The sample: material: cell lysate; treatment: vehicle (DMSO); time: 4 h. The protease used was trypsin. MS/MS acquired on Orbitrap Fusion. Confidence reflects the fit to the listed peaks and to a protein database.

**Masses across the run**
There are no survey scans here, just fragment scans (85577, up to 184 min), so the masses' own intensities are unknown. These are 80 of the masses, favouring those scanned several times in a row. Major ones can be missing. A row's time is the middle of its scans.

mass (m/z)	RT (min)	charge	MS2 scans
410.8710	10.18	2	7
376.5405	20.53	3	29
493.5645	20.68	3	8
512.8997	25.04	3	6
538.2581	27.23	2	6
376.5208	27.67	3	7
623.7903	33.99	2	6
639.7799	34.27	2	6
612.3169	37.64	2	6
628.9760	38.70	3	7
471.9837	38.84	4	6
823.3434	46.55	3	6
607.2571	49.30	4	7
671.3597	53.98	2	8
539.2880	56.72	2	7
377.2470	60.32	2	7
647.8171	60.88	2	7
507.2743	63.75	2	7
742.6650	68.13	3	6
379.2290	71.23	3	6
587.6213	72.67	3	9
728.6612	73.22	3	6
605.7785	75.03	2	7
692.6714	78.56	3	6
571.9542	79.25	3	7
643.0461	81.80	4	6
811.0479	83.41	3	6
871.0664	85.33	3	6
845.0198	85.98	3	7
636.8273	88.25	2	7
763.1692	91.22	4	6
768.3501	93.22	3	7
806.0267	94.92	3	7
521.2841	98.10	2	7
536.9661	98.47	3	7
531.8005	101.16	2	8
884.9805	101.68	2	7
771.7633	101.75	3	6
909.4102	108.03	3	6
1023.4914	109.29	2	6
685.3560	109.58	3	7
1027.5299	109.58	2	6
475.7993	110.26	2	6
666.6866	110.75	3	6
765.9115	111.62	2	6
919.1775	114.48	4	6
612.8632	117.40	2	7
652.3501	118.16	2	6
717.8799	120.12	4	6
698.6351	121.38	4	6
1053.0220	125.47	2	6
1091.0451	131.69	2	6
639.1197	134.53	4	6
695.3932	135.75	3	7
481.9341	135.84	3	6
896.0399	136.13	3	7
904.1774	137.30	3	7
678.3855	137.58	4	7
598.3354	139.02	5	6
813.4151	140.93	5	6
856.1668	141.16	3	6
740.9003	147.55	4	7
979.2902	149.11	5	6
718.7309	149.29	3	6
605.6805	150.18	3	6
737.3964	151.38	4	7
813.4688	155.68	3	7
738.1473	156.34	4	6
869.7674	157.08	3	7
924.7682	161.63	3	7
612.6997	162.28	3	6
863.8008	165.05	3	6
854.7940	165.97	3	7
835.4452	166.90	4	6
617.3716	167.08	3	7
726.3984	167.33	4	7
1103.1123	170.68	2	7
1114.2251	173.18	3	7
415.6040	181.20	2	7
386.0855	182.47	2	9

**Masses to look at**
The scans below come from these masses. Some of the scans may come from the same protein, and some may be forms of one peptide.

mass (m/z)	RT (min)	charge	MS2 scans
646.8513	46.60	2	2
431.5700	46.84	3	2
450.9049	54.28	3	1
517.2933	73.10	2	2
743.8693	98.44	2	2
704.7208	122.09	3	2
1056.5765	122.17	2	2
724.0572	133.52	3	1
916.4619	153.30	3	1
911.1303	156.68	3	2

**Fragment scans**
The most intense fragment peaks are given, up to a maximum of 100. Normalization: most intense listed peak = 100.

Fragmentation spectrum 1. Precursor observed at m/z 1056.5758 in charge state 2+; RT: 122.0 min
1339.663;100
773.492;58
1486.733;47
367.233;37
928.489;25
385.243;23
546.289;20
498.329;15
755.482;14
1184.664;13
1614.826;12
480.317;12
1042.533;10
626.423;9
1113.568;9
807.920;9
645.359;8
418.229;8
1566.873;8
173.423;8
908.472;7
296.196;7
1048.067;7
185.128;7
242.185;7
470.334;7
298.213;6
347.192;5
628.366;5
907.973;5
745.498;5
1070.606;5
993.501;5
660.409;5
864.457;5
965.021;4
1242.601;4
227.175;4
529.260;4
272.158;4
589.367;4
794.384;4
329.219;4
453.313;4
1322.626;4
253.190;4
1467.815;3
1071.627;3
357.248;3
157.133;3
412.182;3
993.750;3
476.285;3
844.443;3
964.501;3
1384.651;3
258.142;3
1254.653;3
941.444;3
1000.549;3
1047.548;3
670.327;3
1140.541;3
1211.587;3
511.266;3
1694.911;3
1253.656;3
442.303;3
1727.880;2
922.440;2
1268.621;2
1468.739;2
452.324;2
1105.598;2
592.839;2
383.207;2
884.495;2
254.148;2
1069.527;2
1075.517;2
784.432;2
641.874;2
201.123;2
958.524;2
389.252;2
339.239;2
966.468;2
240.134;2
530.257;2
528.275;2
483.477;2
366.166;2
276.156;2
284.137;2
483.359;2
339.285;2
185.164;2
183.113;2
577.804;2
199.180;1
Best hit: IALSLKFPEANPWVQAAEK
Probability correct: 0.99
Fragment ions: 276.16 y_2+, 347.19 y_3+, 418.23 y_4+, 546.29 y_5+, 645.36 y_6+, 928.49 y_8+, 1042.53 y_9+, 1113.57 y_10+, 1242.60 y_11+, 1339.66 y_12+, 670.33 y_12++, 1486.73 y_13+, 1614.83 y_14+, 807.92 y_14++, 864.46 y_15++, 907.97 y_16++, 185.13 b_2+, 298.21 b_3+, 385.24 b_4+, 498.33 b_5+, 626.42 b_6+, 773.49 b_7+, 1184.66 b_11+, 592.84 b_11++, 1467.82 b_13+, 1566.87 b_14+, 1694.91 b_15+, 258.14 y_2-H2O+, 528.28 y_5-H2O+, 529.26 y_5-NH3+, 1322.63 y_12-NH3+, 1468.74 y_13-H2O+, 367.23 b_4-H2O+, 480.32 b_5-H2O+, 755.48 b_7-H2O+, 157.13 a_2+, 357.25 a_4+, 470.33 a_5+, 745.50 a_7+, 1048.07 precursor-NH3++, 183.11 internal-LS-H2O, 201.12 internal-LS, 242.19 internal-LK, 254.15 internal-ALS-H2O, 272.16 internal-ALS, 284.14 internal-PW, 329.22 internal-SLK, 383.21 internal-PWV, 389.25 internal-LKF, 412.18 internal-PEAN, 442.30 internal-LSLK, 476.29 internal-SLKF, 511.27 internal-PWVQ, 908.47 y_16++ 13C

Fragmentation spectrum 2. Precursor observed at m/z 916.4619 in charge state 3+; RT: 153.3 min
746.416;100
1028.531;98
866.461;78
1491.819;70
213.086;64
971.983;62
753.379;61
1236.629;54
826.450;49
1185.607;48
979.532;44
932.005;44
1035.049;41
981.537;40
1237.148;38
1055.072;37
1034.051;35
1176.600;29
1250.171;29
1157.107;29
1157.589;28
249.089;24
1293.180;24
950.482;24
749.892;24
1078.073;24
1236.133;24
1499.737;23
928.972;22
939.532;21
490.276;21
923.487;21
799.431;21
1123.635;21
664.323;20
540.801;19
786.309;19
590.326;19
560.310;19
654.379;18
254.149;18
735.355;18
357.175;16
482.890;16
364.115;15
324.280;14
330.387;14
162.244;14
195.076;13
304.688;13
Best hit: M(+15.99)TDFGAFVELEPGVDALLHVSQISR
Probability correct: 0.90
Fragment ions: 590.33 y_5+, 826.45 y_7+, 939.53 y_8+, 1491.82 y_14+, 746.42 y_14++, 932.01 y_17++, 981.54 y_18++, 1055.07 y_19++, 249.09 b_2+, 364.12 b_3+, 786.31 b_7+, 923.49 y_17-NH3++, 254.15 internal-PGV

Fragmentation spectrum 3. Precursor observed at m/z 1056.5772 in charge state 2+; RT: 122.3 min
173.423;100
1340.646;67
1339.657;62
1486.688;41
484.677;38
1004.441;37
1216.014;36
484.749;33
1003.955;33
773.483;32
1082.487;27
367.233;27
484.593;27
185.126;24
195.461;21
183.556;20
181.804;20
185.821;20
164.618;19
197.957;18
The same precursor as scan 1 and at about the same time. Recurring here: that scan's b_2+, b_7+ and y_12+.
Best hit: IALSLKFPEANPWVQAAEK
Probability correct: 0.60
Fragment ions: 1339.66 y_12+, 185.13 b_2+, 773.48 b_7+, 367.23 b_4-H2O+

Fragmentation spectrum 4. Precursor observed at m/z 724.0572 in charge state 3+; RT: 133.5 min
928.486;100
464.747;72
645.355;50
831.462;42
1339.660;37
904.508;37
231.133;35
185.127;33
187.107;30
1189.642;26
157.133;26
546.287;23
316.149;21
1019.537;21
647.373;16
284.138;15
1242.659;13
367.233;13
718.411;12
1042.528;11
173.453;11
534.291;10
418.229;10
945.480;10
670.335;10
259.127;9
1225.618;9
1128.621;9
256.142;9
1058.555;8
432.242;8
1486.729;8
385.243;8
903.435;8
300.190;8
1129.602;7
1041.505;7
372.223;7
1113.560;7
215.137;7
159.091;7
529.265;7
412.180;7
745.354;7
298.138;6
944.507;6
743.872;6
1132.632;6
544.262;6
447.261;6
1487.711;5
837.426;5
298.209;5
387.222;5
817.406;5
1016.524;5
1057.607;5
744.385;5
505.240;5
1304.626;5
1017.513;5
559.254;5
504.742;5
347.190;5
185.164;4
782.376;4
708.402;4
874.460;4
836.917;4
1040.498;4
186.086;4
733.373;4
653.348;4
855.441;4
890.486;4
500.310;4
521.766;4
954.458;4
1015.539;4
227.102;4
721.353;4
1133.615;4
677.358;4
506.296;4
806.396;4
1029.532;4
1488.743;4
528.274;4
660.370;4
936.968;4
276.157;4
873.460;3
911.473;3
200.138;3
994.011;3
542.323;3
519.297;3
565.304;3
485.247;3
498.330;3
Compared with scan 1, this peptide measures about 58.01 Da heavier. The peaks in common include that scan's y_5+, y_6+, y_8+, y_9+, y_10+, y_12+, y_12++ and y_13+. Moved by the same mass, divided by the ion's charge: scan 1's b_11+ to 1242.66, y_14++ to 836.92, y_16++ to 936.97.
Best hit: IALSLK(+58.01)FPEANPWVQAAEK
Probability correct: 0.75
Fragment ions: 276.16 y_2+, 347.19 y_3+, 418.23 y_4+, 546.29 y_5+, 645.36 y_6+, 928.49 y_8+, 464.75 y_8++, 1042.53 y_9+, 521.77 y_9++, 1113.56 y_10+, 1339.66 y_12+, 670.34 y_12++, 1486.73 y_13+, 743.87 y_13++, 836.92 y_14++, 936.97 y_16++, 185.13 b_2+, 298.21 b_3+, 385.24 b_4+, 498.33 b_5+, 1057.61 b_9+, 1128.62 b_10+, 1242.66 b_11+, 259.13 y_2-NH3+, 528.27 y_5-H2O+, 529.27 y_5-NH3+, 911.47 y_8-NH3+, 367.23 b_4-H2O+, 157.13 a_2+, 186.09 internal-AN, 227.10 internal-PE, 256.14 internal-PW-CO, 284.14 internal-PW, 298.14 internal-PEA, 300.19 internal-LK(+58.01), 387.22 internal-SLK(+58.01), 412.18 internal-PEAN, 447.26 internal-LK(+58.01)F, 485.25 internal-WVQA, 500.31 internal-LSLK(+58.01), 534.29 internal-SLK(+58.01)F, 159.09 immonium W, 837.43 y_14++ 13C

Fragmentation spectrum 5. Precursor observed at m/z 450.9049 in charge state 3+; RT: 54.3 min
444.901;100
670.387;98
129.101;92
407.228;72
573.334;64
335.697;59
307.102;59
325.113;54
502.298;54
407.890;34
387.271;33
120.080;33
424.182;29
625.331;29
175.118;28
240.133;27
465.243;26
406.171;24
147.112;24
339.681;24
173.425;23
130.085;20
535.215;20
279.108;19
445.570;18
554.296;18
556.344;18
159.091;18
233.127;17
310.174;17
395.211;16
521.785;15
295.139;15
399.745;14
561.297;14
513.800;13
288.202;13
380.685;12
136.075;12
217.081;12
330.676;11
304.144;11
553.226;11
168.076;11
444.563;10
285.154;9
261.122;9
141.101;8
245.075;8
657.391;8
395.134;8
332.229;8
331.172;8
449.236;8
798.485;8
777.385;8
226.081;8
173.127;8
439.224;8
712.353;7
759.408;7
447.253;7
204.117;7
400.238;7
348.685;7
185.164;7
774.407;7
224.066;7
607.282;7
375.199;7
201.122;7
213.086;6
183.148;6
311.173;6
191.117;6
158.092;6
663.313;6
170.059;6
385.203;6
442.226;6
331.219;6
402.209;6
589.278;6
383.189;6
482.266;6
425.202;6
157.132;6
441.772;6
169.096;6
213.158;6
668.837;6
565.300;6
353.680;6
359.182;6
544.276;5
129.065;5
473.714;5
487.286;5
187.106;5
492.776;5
Best hit: not identified

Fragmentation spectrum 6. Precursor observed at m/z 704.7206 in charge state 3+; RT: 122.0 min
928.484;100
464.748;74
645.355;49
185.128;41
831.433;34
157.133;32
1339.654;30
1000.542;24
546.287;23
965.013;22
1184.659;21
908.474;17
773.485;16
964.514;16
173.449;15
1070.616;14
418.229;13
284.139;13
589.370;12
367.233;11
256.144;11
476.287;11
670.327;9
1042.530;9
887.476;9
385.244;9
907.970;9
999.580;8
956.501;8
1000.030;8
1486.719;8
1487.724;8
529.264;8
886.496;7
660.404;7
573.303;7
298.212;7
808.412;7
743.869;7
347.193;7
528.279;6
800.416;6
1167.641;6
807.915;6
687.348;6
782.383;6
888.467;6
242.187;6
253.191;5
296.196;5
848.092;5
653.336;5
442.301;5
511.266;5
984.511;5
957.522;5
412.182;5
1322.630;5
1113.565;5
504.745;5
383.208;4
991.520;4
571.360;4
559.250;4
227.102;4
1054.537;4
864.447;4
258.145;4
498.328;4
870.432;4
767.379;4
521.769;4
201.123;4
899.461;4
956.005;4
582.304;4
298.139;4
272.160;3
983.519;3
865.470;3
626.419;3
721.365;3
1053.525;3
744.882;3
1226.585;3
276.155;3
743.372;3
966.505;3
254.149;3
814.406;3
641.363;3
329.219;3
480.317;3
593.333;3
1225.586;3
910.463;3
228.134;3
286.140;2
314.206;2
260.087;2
Same neutral mass as scan 1, at another charge and at about the same time. Recurring here: that scan's y_9+, y_10+, y_12+, y_12++, y_13+, y_14++, y_15++ and y_16++.
Best hit: IALSLKFPEANPWVQAAEK
Probability correct: 0.99
Fragment ions: 276.16 y_2+, 347.19 y_3+, 418.23 y_4+, 546.29 y_5+, 645.36 y_6+, 831.43 y_7+, 928.48 y_8+, 464.75 y_8++, 1042.53 y_9+, 521.77 y_9++, 1113.57 y_10+, 1339.65 y_12+, 670.33 y_12++, 1486.72 y_13+, 743.87 y_13++, 807.92 y_14++, 864.45 y_15++, 907.97 y_16++, 964.51 y_17++, 1000.03 y_18++, 185.13 b_2+, 298.21 b_3+, 385.24 b_4+, 498.33 b_5+, 626.42 b_6+, 773.49 b_7+, 999.58 b_9+, 1070.62 b_10+, 1184.66 b_11+, 641.36 b_12++, 983.52 b_18++, 258.15 y_2-H2O+, 528.28 y_5-H2O+, 529.26 y_5-NH3+, 814.41 y_7-NH3+, 910.46 y_8-H2O+, 1225.59 y_11-NH3+, 1322.63 y_12-NH3+, 899.46 y_16-NH3++, 956.01 y_17-NH3++, 991.52 y_18-NH3++, 367.23 b_4-H2O+, 480.32 b_5-H2O+, 1167.64 b_11-NH3+, 157.13 a_2+, 201.12 internal-LS, 227.10 internal-PE, 228.13 internal-VQ, 242.19 internal-LK, 254.15 internal-ALS-H2O, 256.14 internal-PW-CO, 272.16 internal-ALS, 284.14 internal-PW, 296.20 internal-LSL-H2O, 298.14 internal-PEA, 314.21 internal-LSL, 329.22 internal-SLK, 383.21 internal-PWV, 412.18 internal-PEAN, 442.30 internal-LSLK, 476.29 internal-SLKF, 511.27 internal-PWVQ, 582.30 internal-PWVQA, 653.34 internal-PWVQAA, 808.41 y_14++ 13C, 908.47 y_16++ 13C, 965.01 y_17++ 13C, 1226.59 y_11-NH3+ 13C, 1487.72 y_13+ 13C

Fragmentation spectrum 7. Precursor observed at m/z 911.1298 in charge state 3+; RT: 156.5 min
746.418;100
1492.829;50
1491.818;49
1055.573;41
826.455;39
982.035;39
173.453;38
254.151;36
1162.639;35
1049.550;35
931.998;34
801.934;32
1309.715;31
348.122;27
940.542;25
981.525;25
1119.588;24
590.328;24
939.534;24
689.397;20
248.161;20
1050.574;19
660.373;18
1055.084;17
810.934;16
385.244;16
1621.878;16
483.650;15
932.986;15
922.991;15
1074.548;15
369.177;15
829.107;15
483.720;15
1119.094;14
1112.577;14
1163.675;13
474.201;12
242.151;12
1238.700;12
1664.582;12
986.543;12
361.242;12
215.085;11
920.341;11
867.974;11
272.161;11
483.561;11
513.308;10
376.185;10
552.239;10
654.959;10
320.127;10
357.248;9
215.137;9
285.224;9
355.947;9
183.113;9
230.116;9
Compared with scan 2, the neutral mass is about 16.00 Da lighter. The peaks in common include scan 2's y_5+, y_7+, y_8+, y_14+, y_14++, y_17++, y_18++ and y_19++. Moved by the same mass: that scan's b_3+ to 348.12.
Best hit: MTDFGAFVELEPGVDALLHVSQISR
Probability correct: 0.99
Fragment ions: 590.33 y_5+, 689.40 y_6+, 826.46 y_7+, 939.53 y_8+, 1238.70 y_11+, 1491.82 y_14+, 746.42 y_14++, 810.93 y_15++, 932.00 y_17++, 981.53 y_18++, 1055.08 y_19++, 1119.09 y_21++, 348.12 b_3+, 660.37 y_12-H2O++, 801.93 y_15-H2O++, 922.99 y_17-H2O++, 215.09 b_2-H2O+, 320.13 a_3+, 254.15 internal-PGV, 369.18 internal-PGVD, 376.19 internal-FVE, 940.54 y_8+ 13C, 1119.59 y_21++ 13C, 1492.83 y_14+ 13C
Probably mixed in: VTAIQFLNDAGAFLITK, charge 2, m/z 911.51; its peaks: 248.16 y_2+, 272.16 b_3+, 361.24 y_3+, 385.24 b_4+, 1162.64 y_11+, 1309.72 y_12+

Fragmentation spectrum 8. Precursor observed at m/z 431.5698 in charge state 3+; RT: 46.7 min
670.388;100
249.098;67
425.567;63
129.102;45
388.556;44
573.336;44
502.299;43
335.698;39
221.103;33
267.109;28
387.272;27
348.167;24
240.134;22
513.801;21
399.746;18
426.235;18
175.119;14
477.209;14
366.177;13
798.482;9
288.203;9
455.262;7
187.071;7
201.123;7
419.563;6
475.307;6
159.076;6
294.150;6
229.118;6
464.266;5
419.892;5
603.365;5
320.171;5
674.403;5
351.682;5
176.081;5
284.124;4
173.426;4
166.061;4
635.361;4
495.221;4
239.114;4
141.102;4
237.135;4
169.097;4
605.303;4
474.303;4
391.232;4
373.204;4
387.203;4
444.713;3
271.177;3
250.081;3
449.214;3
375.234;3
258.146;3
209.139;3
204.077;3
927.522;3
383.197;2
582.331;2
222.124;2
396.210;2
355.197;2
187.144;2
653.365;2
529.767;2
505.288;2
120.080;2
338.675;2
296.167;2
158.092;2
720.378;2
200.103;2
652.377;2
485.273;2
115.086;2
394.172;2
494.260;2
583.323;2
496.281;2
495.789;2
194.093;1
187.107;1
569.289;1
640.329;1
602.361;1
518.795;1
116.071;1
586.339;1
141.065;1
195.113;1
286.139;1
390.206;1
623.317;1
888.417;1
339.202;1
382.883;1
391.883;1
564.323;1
Best hit: EHVEKPADVLR
Probability correct: 0.99
Fragment ions: 175.12 y_1+, 288.20 y_2+, 387.27 y_3+, 502.30 y_4+, 573.34 y_5+, 670.39 y_6+, 335.70 y_6++, 798.48 y_7+, 399.75 y_7++, 927.52 y_8+, 464.27 y_8++, 513.80 y_9++, 582.33 y_10++, 388.56 y_10+++, 267.11 b_2+, 366.18 b_3+, 495.22 b_4+, 623.32 b_5+, 396.21 b_7++, 158.09 y_1-NH3+, 271.18 y_2-NH3+, 485.27 y_4-NH3+, 652.38 y_6-H2O+, 653.37 y_6-NH3+, 391.23 y_7-NH3++, 455.26 y_8-H2O++, 505.29 y_9-NH3++, 249.10 b_2-H2O+, 348.17 b_3-H2O+, 477.21 b_4-H2O+, 605.30 b_5-H2O+, 351.68 b_6-H2O++, 387.20 b_7-H2O++, 888.42 b_8-H2O+, 444.71 b_8-H2O++, 239.11 a_2+, 425.57 precursor-H2O+++, 141.10 internal-PA-CO, 159.08 internal-AD-CO, 169.10 internal-PA, 187.07 internal-AD, 201.12 internal-VE-CO, 209.14 internal-HV-CO, 229.12 internal-VE, 237.14 internal-HV, 240.13 internal-EK-H2O, 258.15 internal-EK, 284.12 internal-PAD, 286.14 internal-ADV, 355.20 internal-EKP, 426.24 internal-EKPA

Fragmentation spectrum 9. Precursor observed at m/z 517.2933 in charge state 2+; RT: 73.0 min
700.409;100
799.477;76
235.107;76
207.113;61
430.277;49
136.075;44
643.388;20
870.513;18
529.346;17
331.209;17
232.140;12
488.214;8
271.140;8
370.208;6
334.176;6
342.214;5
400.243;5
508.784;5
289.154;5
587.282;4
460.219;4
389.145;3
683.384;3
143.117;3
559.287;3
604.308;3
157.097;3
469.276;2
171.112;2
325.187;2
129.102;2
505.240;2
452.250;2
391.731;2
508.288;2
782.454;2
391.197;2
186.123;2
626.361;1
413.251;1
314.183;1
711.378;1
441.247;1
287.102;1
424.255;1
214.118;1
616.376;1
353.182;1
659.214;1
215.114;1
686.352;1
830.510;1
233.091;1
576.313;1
Best hit: YAVGNVVVGR
Probability correct: 0.99
Fragment ions: 232.14 y_2+, 331.21 y_3+, 430.28 y_4+, 529.35 y_5+, 643.39 y_6+, 700.41 y_7+, 799.48 y_8+, 400.24 y_8++, 870.51 y_9+, 235.11 b_2+, 334.18 b_3+, 391.20 b_4+, 505.24 b_5+, 604.31 b_6+, 215.11 y_2-NH3+, 314.18 y_3-NH3+, 413.25 y_4-NH3+, 626.36 y_6-NH3+, 683.38 y_7-NH3+, 782.45 y_8-NH3+, 391.73 y_8-NH3++, 488.21 b_5-NH3+, 587.28 b_6-NH3+, 686.35 b_7-NH3+, 207.11 a_2+, 576.31 a_6+, 508.29 precursor-H2O++, 508.78 precursor-NH3++, 129.10 internal-VG-CO, 143.12 internal-AV-CO, 157.10 internal-VG, 171.11 internal-AV, 186.12 internal-NV-CO, 214.12 internal-NV, 271.14 internal-VGN, 370.21 internal-VGNV, 136.08 immonium Y

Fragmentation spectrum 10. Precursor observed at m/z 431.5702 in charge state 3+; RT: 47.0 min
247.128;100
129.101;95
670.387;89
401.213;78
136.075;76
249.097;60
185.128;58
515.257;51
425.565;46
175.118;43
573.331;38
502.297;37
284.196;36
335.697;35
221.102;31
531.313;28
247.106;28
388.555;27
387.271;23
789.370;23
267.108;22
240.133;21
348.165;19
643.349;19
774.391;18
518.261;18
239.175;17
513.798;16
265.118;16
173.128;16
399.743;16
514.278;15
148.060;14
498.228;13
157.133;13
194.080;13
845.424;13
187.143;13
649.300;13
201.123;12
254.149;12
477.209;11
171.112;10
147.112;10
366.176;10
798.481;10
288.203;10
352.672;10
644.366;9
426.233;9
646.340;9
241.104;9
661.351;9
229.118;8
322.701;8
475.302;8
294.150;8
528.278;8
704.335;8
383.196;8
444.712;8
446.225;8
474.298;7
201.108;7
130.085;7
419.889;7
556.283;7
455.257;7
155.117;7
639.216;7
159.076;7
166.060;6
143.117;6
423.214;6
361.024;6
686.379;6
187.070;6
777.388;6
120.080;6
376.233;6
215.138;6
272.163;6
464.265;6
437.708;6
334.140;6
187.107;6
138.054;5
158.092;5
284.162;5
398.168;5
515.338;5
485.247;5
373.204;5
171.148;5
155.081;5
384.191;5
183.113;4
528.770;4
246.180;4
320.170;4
The same precursor as scan 8 and at about the same time. Shared peaks include that scan's y_5+, y_6+, y_6++, y_7+, y_7++, y_8++, y_9++ and y_10+++.
Best hit: EHVEKPADVLR
Probability correct: 0.99
Fragment ions: 175.12 y_1+, 288.20 y_2+, 387.27 y_3+, 502.30 y_4+, 573.33 y_5+, 670.39 y_6+, 335.70 y_6++, 798.48 y_7+, 399.74 y_7++, 464.27 y_8++, 513.80 y_9++, 388.56 y_10+++, 267.11 b_2+, 366.18 b_3+, 158.09 y_1-NH3+, 455.26 y_8-H2O++, 249.10 b_2-H2O+, 348.17 b_3-H2O+, 477.21 b_4-H2O+, 444.71 b_8-H2O++, 425.57 precursor-H2O+++, 426.23 internal-EKPA

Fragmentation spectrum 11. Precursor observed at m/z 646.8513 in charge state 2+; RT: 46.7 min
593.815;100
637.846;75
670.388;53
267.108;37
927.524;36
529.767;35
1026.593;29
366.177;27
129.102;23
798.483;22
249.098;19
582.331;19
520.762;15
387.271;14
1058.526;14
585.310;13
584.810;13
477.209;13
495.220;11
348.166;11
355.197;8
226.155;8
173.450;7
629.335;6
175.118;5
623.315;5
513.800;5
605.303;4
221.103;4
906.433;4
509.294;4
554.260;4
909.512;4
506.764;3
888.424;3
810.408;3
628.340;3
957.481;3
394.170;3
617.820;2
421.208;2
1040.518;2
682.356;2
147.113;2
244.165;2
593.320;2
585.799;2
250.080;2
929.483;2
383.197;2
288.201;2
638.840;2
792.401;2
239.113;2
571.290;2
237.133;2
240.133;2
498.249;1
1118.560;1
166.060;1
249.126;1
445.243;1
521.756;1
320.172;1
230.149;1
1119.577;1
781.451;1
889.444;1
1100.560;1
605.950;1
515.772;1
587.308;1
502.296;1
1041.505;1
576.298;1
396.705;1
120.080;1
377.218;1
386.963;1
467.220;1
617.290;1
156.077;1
Same neutral mass as scan 8, at another charge and at about the same time. Shared peaks include that scan's y_2+, y_3+, y_4+, y_6+, y_7+, y_8+, y_9++ and y_10++.
Best hit: EHVEKPADVLR
Probability correct: 0.99
Fragment ions: 175.12 y_1+, 288.20 y_2+, 387.27 y_3+, 502.30 y_4+, 670.39 y_6+, 798.48 y_7+, 927.52 y_8+, 1026.59 y_9+, 513.80 y_9++, 582.33 y_10++, 267.11 b_2+, 366.18 b_3+, 495.22 b_4+, 623.32 b_5+, 906.43 b_8+, 781.45 y_7-NH3+, 909.51 y_8-H2O+, 249.10 b_2-H2O+, 348.17 b_3-H2O+, 477.21 b_4-H2O+, 605.30 b_5-H2O+, 888.42 b_8-H2O+, 239.11 a_2+, 637.85 precursor-H2O++, 226.16 internal-KP, 237.13 internal-HV, 355.20 internal-EKP

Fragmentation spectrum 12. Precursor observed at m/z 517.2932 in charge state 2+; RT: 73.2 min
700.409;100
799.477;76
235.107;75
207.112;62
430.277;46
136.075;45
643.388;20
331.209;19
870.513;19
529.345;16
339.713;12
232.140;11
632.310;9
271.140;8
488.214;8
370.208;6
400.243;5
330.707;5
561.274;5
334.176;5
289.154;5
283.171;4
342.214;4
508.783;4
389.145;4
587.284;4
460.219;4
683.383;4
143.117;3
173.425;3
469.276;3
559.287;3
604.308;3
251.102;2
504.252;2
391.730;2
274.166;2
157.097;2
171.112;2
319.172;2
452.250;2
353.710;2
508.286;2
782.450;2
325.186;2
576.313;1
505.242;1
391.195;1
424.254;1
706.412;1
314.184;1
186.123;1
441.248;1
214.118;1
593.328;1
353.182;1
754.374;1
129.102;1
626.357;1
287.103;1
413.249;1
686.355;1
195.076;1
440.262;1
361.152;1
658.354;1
The same precursor as scan 9 and at about the same time. Recurring here: that scan's y_3+, y_4+, y_5+, y_6+, y_7+, y_8+, y_8++ and y_9+.
Best hit: YAVGNVVVGR
Probability correct: 0.99
Fragment ions: 232.14 y_2+, 331.21 y_3+, 430.28 y_4+, 529.35 y_5+, 643.39 y_6+, 700.41 y_7+, 799.48 y_8+, 400.24 y_8++, 870.51 y_9+, 235.11 b_2+, 334.18 b_3+, 391.20 b_4+, 505.24 b_5+, 604.31 b_6+, 314.18 y_3-NH3+, 413.25 y_4-NH3+, 626.36 y_6-NH3+, 683.38 y_7-NH3+, 782.45 y_8-NH3+, 391.73 y_8-NH3++, 488.21 b_5-NH3+, 587.28 b_6-NH3+, 686.36 b_7-NH3+, 207.11 a_2+, 576.31 a_6+, 508.29 precursor-H2O++, 508.78 precursor-NH3++, 129.10 internal-VG-CO, 143.12 internal-AV-CO, 157.10 internal-VG, 171.11 internal-AV, 186.12 internal-NV-CO, 214.12 internal-NV, 271.14 internal-VGN, 370.21 internal-VGNV, 136.08 immonium Y

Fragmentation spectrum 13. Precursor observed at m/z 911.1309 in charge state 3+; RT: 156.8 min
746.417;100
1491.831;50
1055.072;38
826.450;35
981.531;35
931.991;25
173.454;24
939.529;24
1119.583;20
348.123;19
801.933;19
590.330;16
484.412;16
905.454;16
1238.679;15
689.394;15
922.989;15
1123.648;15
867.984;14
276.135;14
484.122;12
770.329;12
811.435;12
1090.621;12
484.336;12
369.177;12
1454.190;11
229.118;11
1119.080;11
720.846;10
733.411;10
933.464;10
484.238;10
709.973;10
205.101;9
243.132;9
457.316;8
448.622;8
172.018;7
Same precursor as scan 7 and at about the same time. Shared peaks include scan 7's y_8+, y_11+, y_14+, y_14++, y_17++, y_18++, y_19++ and y_21++.
Best hit: MTDFGAFVELEPGVDALLHVSQISR
Probability correct: 0.99
Fragment ions: 590.33 y_5+, 689.39 y_6+, 826.45 y_7+, 939.53 y_8+, 1123.65 y_10+, 1238.68 y_11+, 1491.83 y_14+, 746.42 y_14++, 931.99 y_17++, 981.53 y_18++, 1055.07 y_19++, 1119.08 y_21++, 348.12 b_3+, 770.33 b_7+, 801.93 y_15-H2O++, 922.99 y_17-H2O++, 205.10 a_2+, 905.45 precursor-NH3+++, 229.12 internal-VE, 243.13 internal-EL, 276.14 internal-FGA, 369.18 internal-PGVD, 1119.58 y_21++ 13C

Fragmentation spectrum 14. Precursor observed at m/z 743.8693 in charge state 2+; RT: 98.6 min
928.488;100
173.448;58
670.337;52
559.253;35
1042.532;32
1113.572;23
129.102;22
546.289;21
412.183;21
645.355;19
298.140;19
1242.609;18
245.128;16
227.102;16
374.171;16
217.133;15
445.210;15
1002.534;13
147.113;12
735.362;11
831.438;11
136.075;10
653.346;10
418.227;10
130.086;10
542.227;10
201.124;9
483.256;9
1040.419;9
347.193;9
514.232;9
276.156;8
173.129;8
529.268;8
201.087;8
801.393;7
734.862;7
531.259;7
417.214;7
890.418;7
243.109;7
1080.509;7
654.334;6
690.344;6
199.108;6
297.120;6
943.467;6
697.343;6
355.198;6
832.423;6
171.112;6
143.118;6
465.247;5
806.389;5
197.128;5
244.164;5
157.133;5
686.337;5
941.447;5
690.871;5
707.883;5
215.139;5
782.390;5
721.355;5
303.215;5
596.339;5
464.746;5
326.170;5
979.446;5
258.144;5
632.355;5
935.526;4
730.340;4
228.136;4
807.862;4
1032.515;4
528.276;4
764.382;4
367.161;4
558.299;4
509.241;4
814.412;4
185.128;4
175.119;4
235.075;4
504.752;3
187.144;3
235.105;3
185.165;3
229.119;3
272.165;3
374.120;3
Relative to scan 1, this peptide measures about 625.41 Da lighter. The peaks in common include that scan's y_4+, y_5+, y_6+, y_8+, y_9+, y_10+, y_11+ and y_12++. Moved by the same mass: scan 1's b_11+ to 559.25 (b_5+ here), b_14+ to 941.45 (b_8+ here).
Best hit: FPEANPWVQAAEK
Probability correct: 0.99
Fragment ions: 147.11 y_1+, 276.16 y_2+, 347.19 y_3+, 418.23 y_4+, 546.29 y_5+, 645.36 y_6+, 831.44 y_7+, 928.49 y_8+, 464.75 y_8++, 1042.53 y_9+, 1113.57 y_10+, 1242.61 y_11+, 670.34 y_12++, 245.13 b_2+, 374.17 b_3+, 445.21 b_4+, 559.25 b_5+, 941.45 b_8+, 129.10 y_1-H2O+, 130.09 y_1-NH3+, 258.14 y_2-H2O+, 528.28 y_5-H2O+, 529.27 y_5-NH3+, 814.41 y_7-NH3+, 542.23 b_5-NH3+, 217.13 a_2+, 417.21 a_4+, 531.26 a_5+, 734.86 precursor-H2O++, 735.36 precursor-NH3++, 199.11 internal-PE-CO, 201.09 internal-EA, 227.10 internal-PE, 228.14 internal-VQ, 298.14 internal-PEA, 412.18 internal-PEAN, 465.25 y_8++ 13C

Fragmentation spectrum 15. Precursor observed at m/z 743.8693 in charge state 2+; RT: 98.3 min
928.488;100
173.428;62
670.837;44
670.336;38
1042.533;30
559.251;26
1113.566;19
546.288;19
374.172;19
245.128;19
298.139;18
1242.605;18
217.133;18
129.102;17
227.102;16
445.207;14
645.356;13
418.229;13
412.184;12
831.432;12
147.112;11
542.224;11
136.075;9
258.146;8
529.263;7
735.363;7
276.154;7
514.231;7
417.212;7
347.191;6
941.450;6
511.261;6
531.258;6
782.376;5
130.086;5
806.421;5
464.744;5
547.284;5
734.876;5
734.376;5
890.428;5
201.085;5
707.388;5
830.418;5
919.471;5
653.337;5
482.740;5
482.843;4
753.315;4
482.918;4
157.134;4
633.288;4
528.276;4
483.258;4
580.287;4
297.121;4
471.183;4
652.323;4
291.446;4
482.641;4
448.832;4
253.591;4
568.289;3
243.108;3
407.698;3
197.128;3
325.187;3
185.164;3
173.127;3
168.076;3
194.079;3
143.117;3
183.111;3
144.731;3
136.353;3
Same precursor as scan 14 and at about the same time. Recurring here: that scan's y_6+, y_7+, y_8+, y_8++, y_9+, y_10+, y_11+ and y_12++.
Best hit: FPEANPWVQAAEK
Probability correct: 0.99
Fragment ions: 147.11 y_1+, 276.15 y_2+, 347.19 y_3+, 418.23 y_4+, 546.29 y_5+, 645.36 y_6+, 831.43 y_7+, 928.49 y_8+, 464.74 y_8++, 1042.53 y_9+, 1113.57 y_10+, 1242.61 y_11+, 670.34 y_12++, 245.13 b_2+, 374.17 b_3+, 445.21 b_4+, 559.25 b_5+, 941.45 b_8+, 129.10 y_1-H2O+, 130.09 y_1-NH3+, 258.15 y_2-H2O+, 528.28 y_5-H2O+, 529.26 y_5-NH3+, 542.22 b_5-NH3+, 217.13 a_2+, 417.21 a_4+, 531.26 a_5+, 735.36 precursor-NH3++, 201.09 internal-EA, 227.10 internal-PE, 298.14 internal-PEA, 412.18 internal-PEAN, 653.34 internal-PWVQAA, 670.84 y_12++ 13C

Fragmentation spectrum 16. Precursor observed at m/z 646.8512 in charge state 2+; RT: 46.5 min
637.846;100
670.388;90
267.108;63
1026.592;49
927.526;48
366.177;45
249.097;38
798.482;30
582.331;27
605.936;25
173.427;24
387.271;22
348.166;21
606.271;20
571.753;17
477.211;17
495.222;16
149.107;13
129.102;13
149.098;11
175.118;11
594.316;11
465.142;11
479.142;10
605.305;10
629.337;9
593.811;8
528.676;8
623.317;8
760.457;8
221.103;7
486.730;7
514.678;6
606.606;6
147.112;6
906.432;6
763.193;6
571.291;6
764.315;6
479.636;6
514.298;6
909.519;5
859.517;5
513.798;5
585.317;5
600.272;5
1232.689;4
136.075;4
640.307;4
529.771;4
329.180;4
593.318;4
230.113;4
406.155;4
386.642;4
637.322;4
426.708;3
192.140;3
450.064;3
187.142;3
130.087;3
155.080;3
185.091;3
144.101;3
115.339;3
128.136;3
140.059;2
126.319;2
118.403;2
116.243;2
The same precursor as scan 11 and at about the same time. Recurring here: that scan's y_1+, y_3+, y_6+, y_7+, y_8+, y_9+, y_9++ and y_10++.
Best hit: EHVEKPADVLR
Probability correct: 0.99
Fragment ions: 175.12 y_1+, 387.27 y_3+, 670.39 y_6+, 798.48 y_7+, 927.53 y_8+, 1026.59 y_9+, 513.80 y_9++, 582.33 y_10++, 267.11 b_2+, 366.18 b_3+, 495.22 b_4+, 623.32 b_5+, 906.43 b_8+, 909.52 y_8-H2O+, 249.10 b_2-H2O+, 348.17 b_3-H2O+, 477.21 b_4-H2O+, 605.31 b_5-H2O+, 637.85 precursor-H2O++, 514.30 y_9++ 13C

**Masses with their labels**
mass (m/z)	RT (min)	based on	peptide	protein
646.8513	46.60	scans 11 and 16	EHVEKPADVLR	ispH
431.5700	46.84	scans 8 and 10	EHVEKPADVLR	ispH
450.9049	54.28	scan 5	unknown	-
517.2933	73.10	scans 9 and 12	YAVGNVVVGR	ispH
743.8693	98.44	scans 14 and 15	FPEANPWVQAAEK	ispH
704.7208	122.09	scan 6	IALSLKFPEANPWVQAAEK	ispH
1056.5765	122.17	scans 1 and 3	IALSLKFPEANPWVQAAEK	ispH
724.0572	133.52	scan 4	IALSLK(+58.01)FPEANPWVQAAEK (uncertain)	ispH, if the peptide is right
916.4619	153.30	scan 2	M(+15.99)TDFGAFVELEPGVDALLHVSQISR	ispH
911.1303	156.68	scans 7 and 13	MTDFGAFVELEPGVDALLHVSQISR	ispH

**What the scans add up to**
- Scans 1, 2, 6, 7, 8, 9, 10, 11, 12, 13, 14, 15 and 16: 5 peptides of 4-hydroxy-3-methylbut-2-enyl diphosphate reductase (ispH, A0A3E2VFB0, Enterocloster citroniae). These scans cover residues 546-574 and 578-613 of its 663 residues. Scans 3 and 4 may belong here too.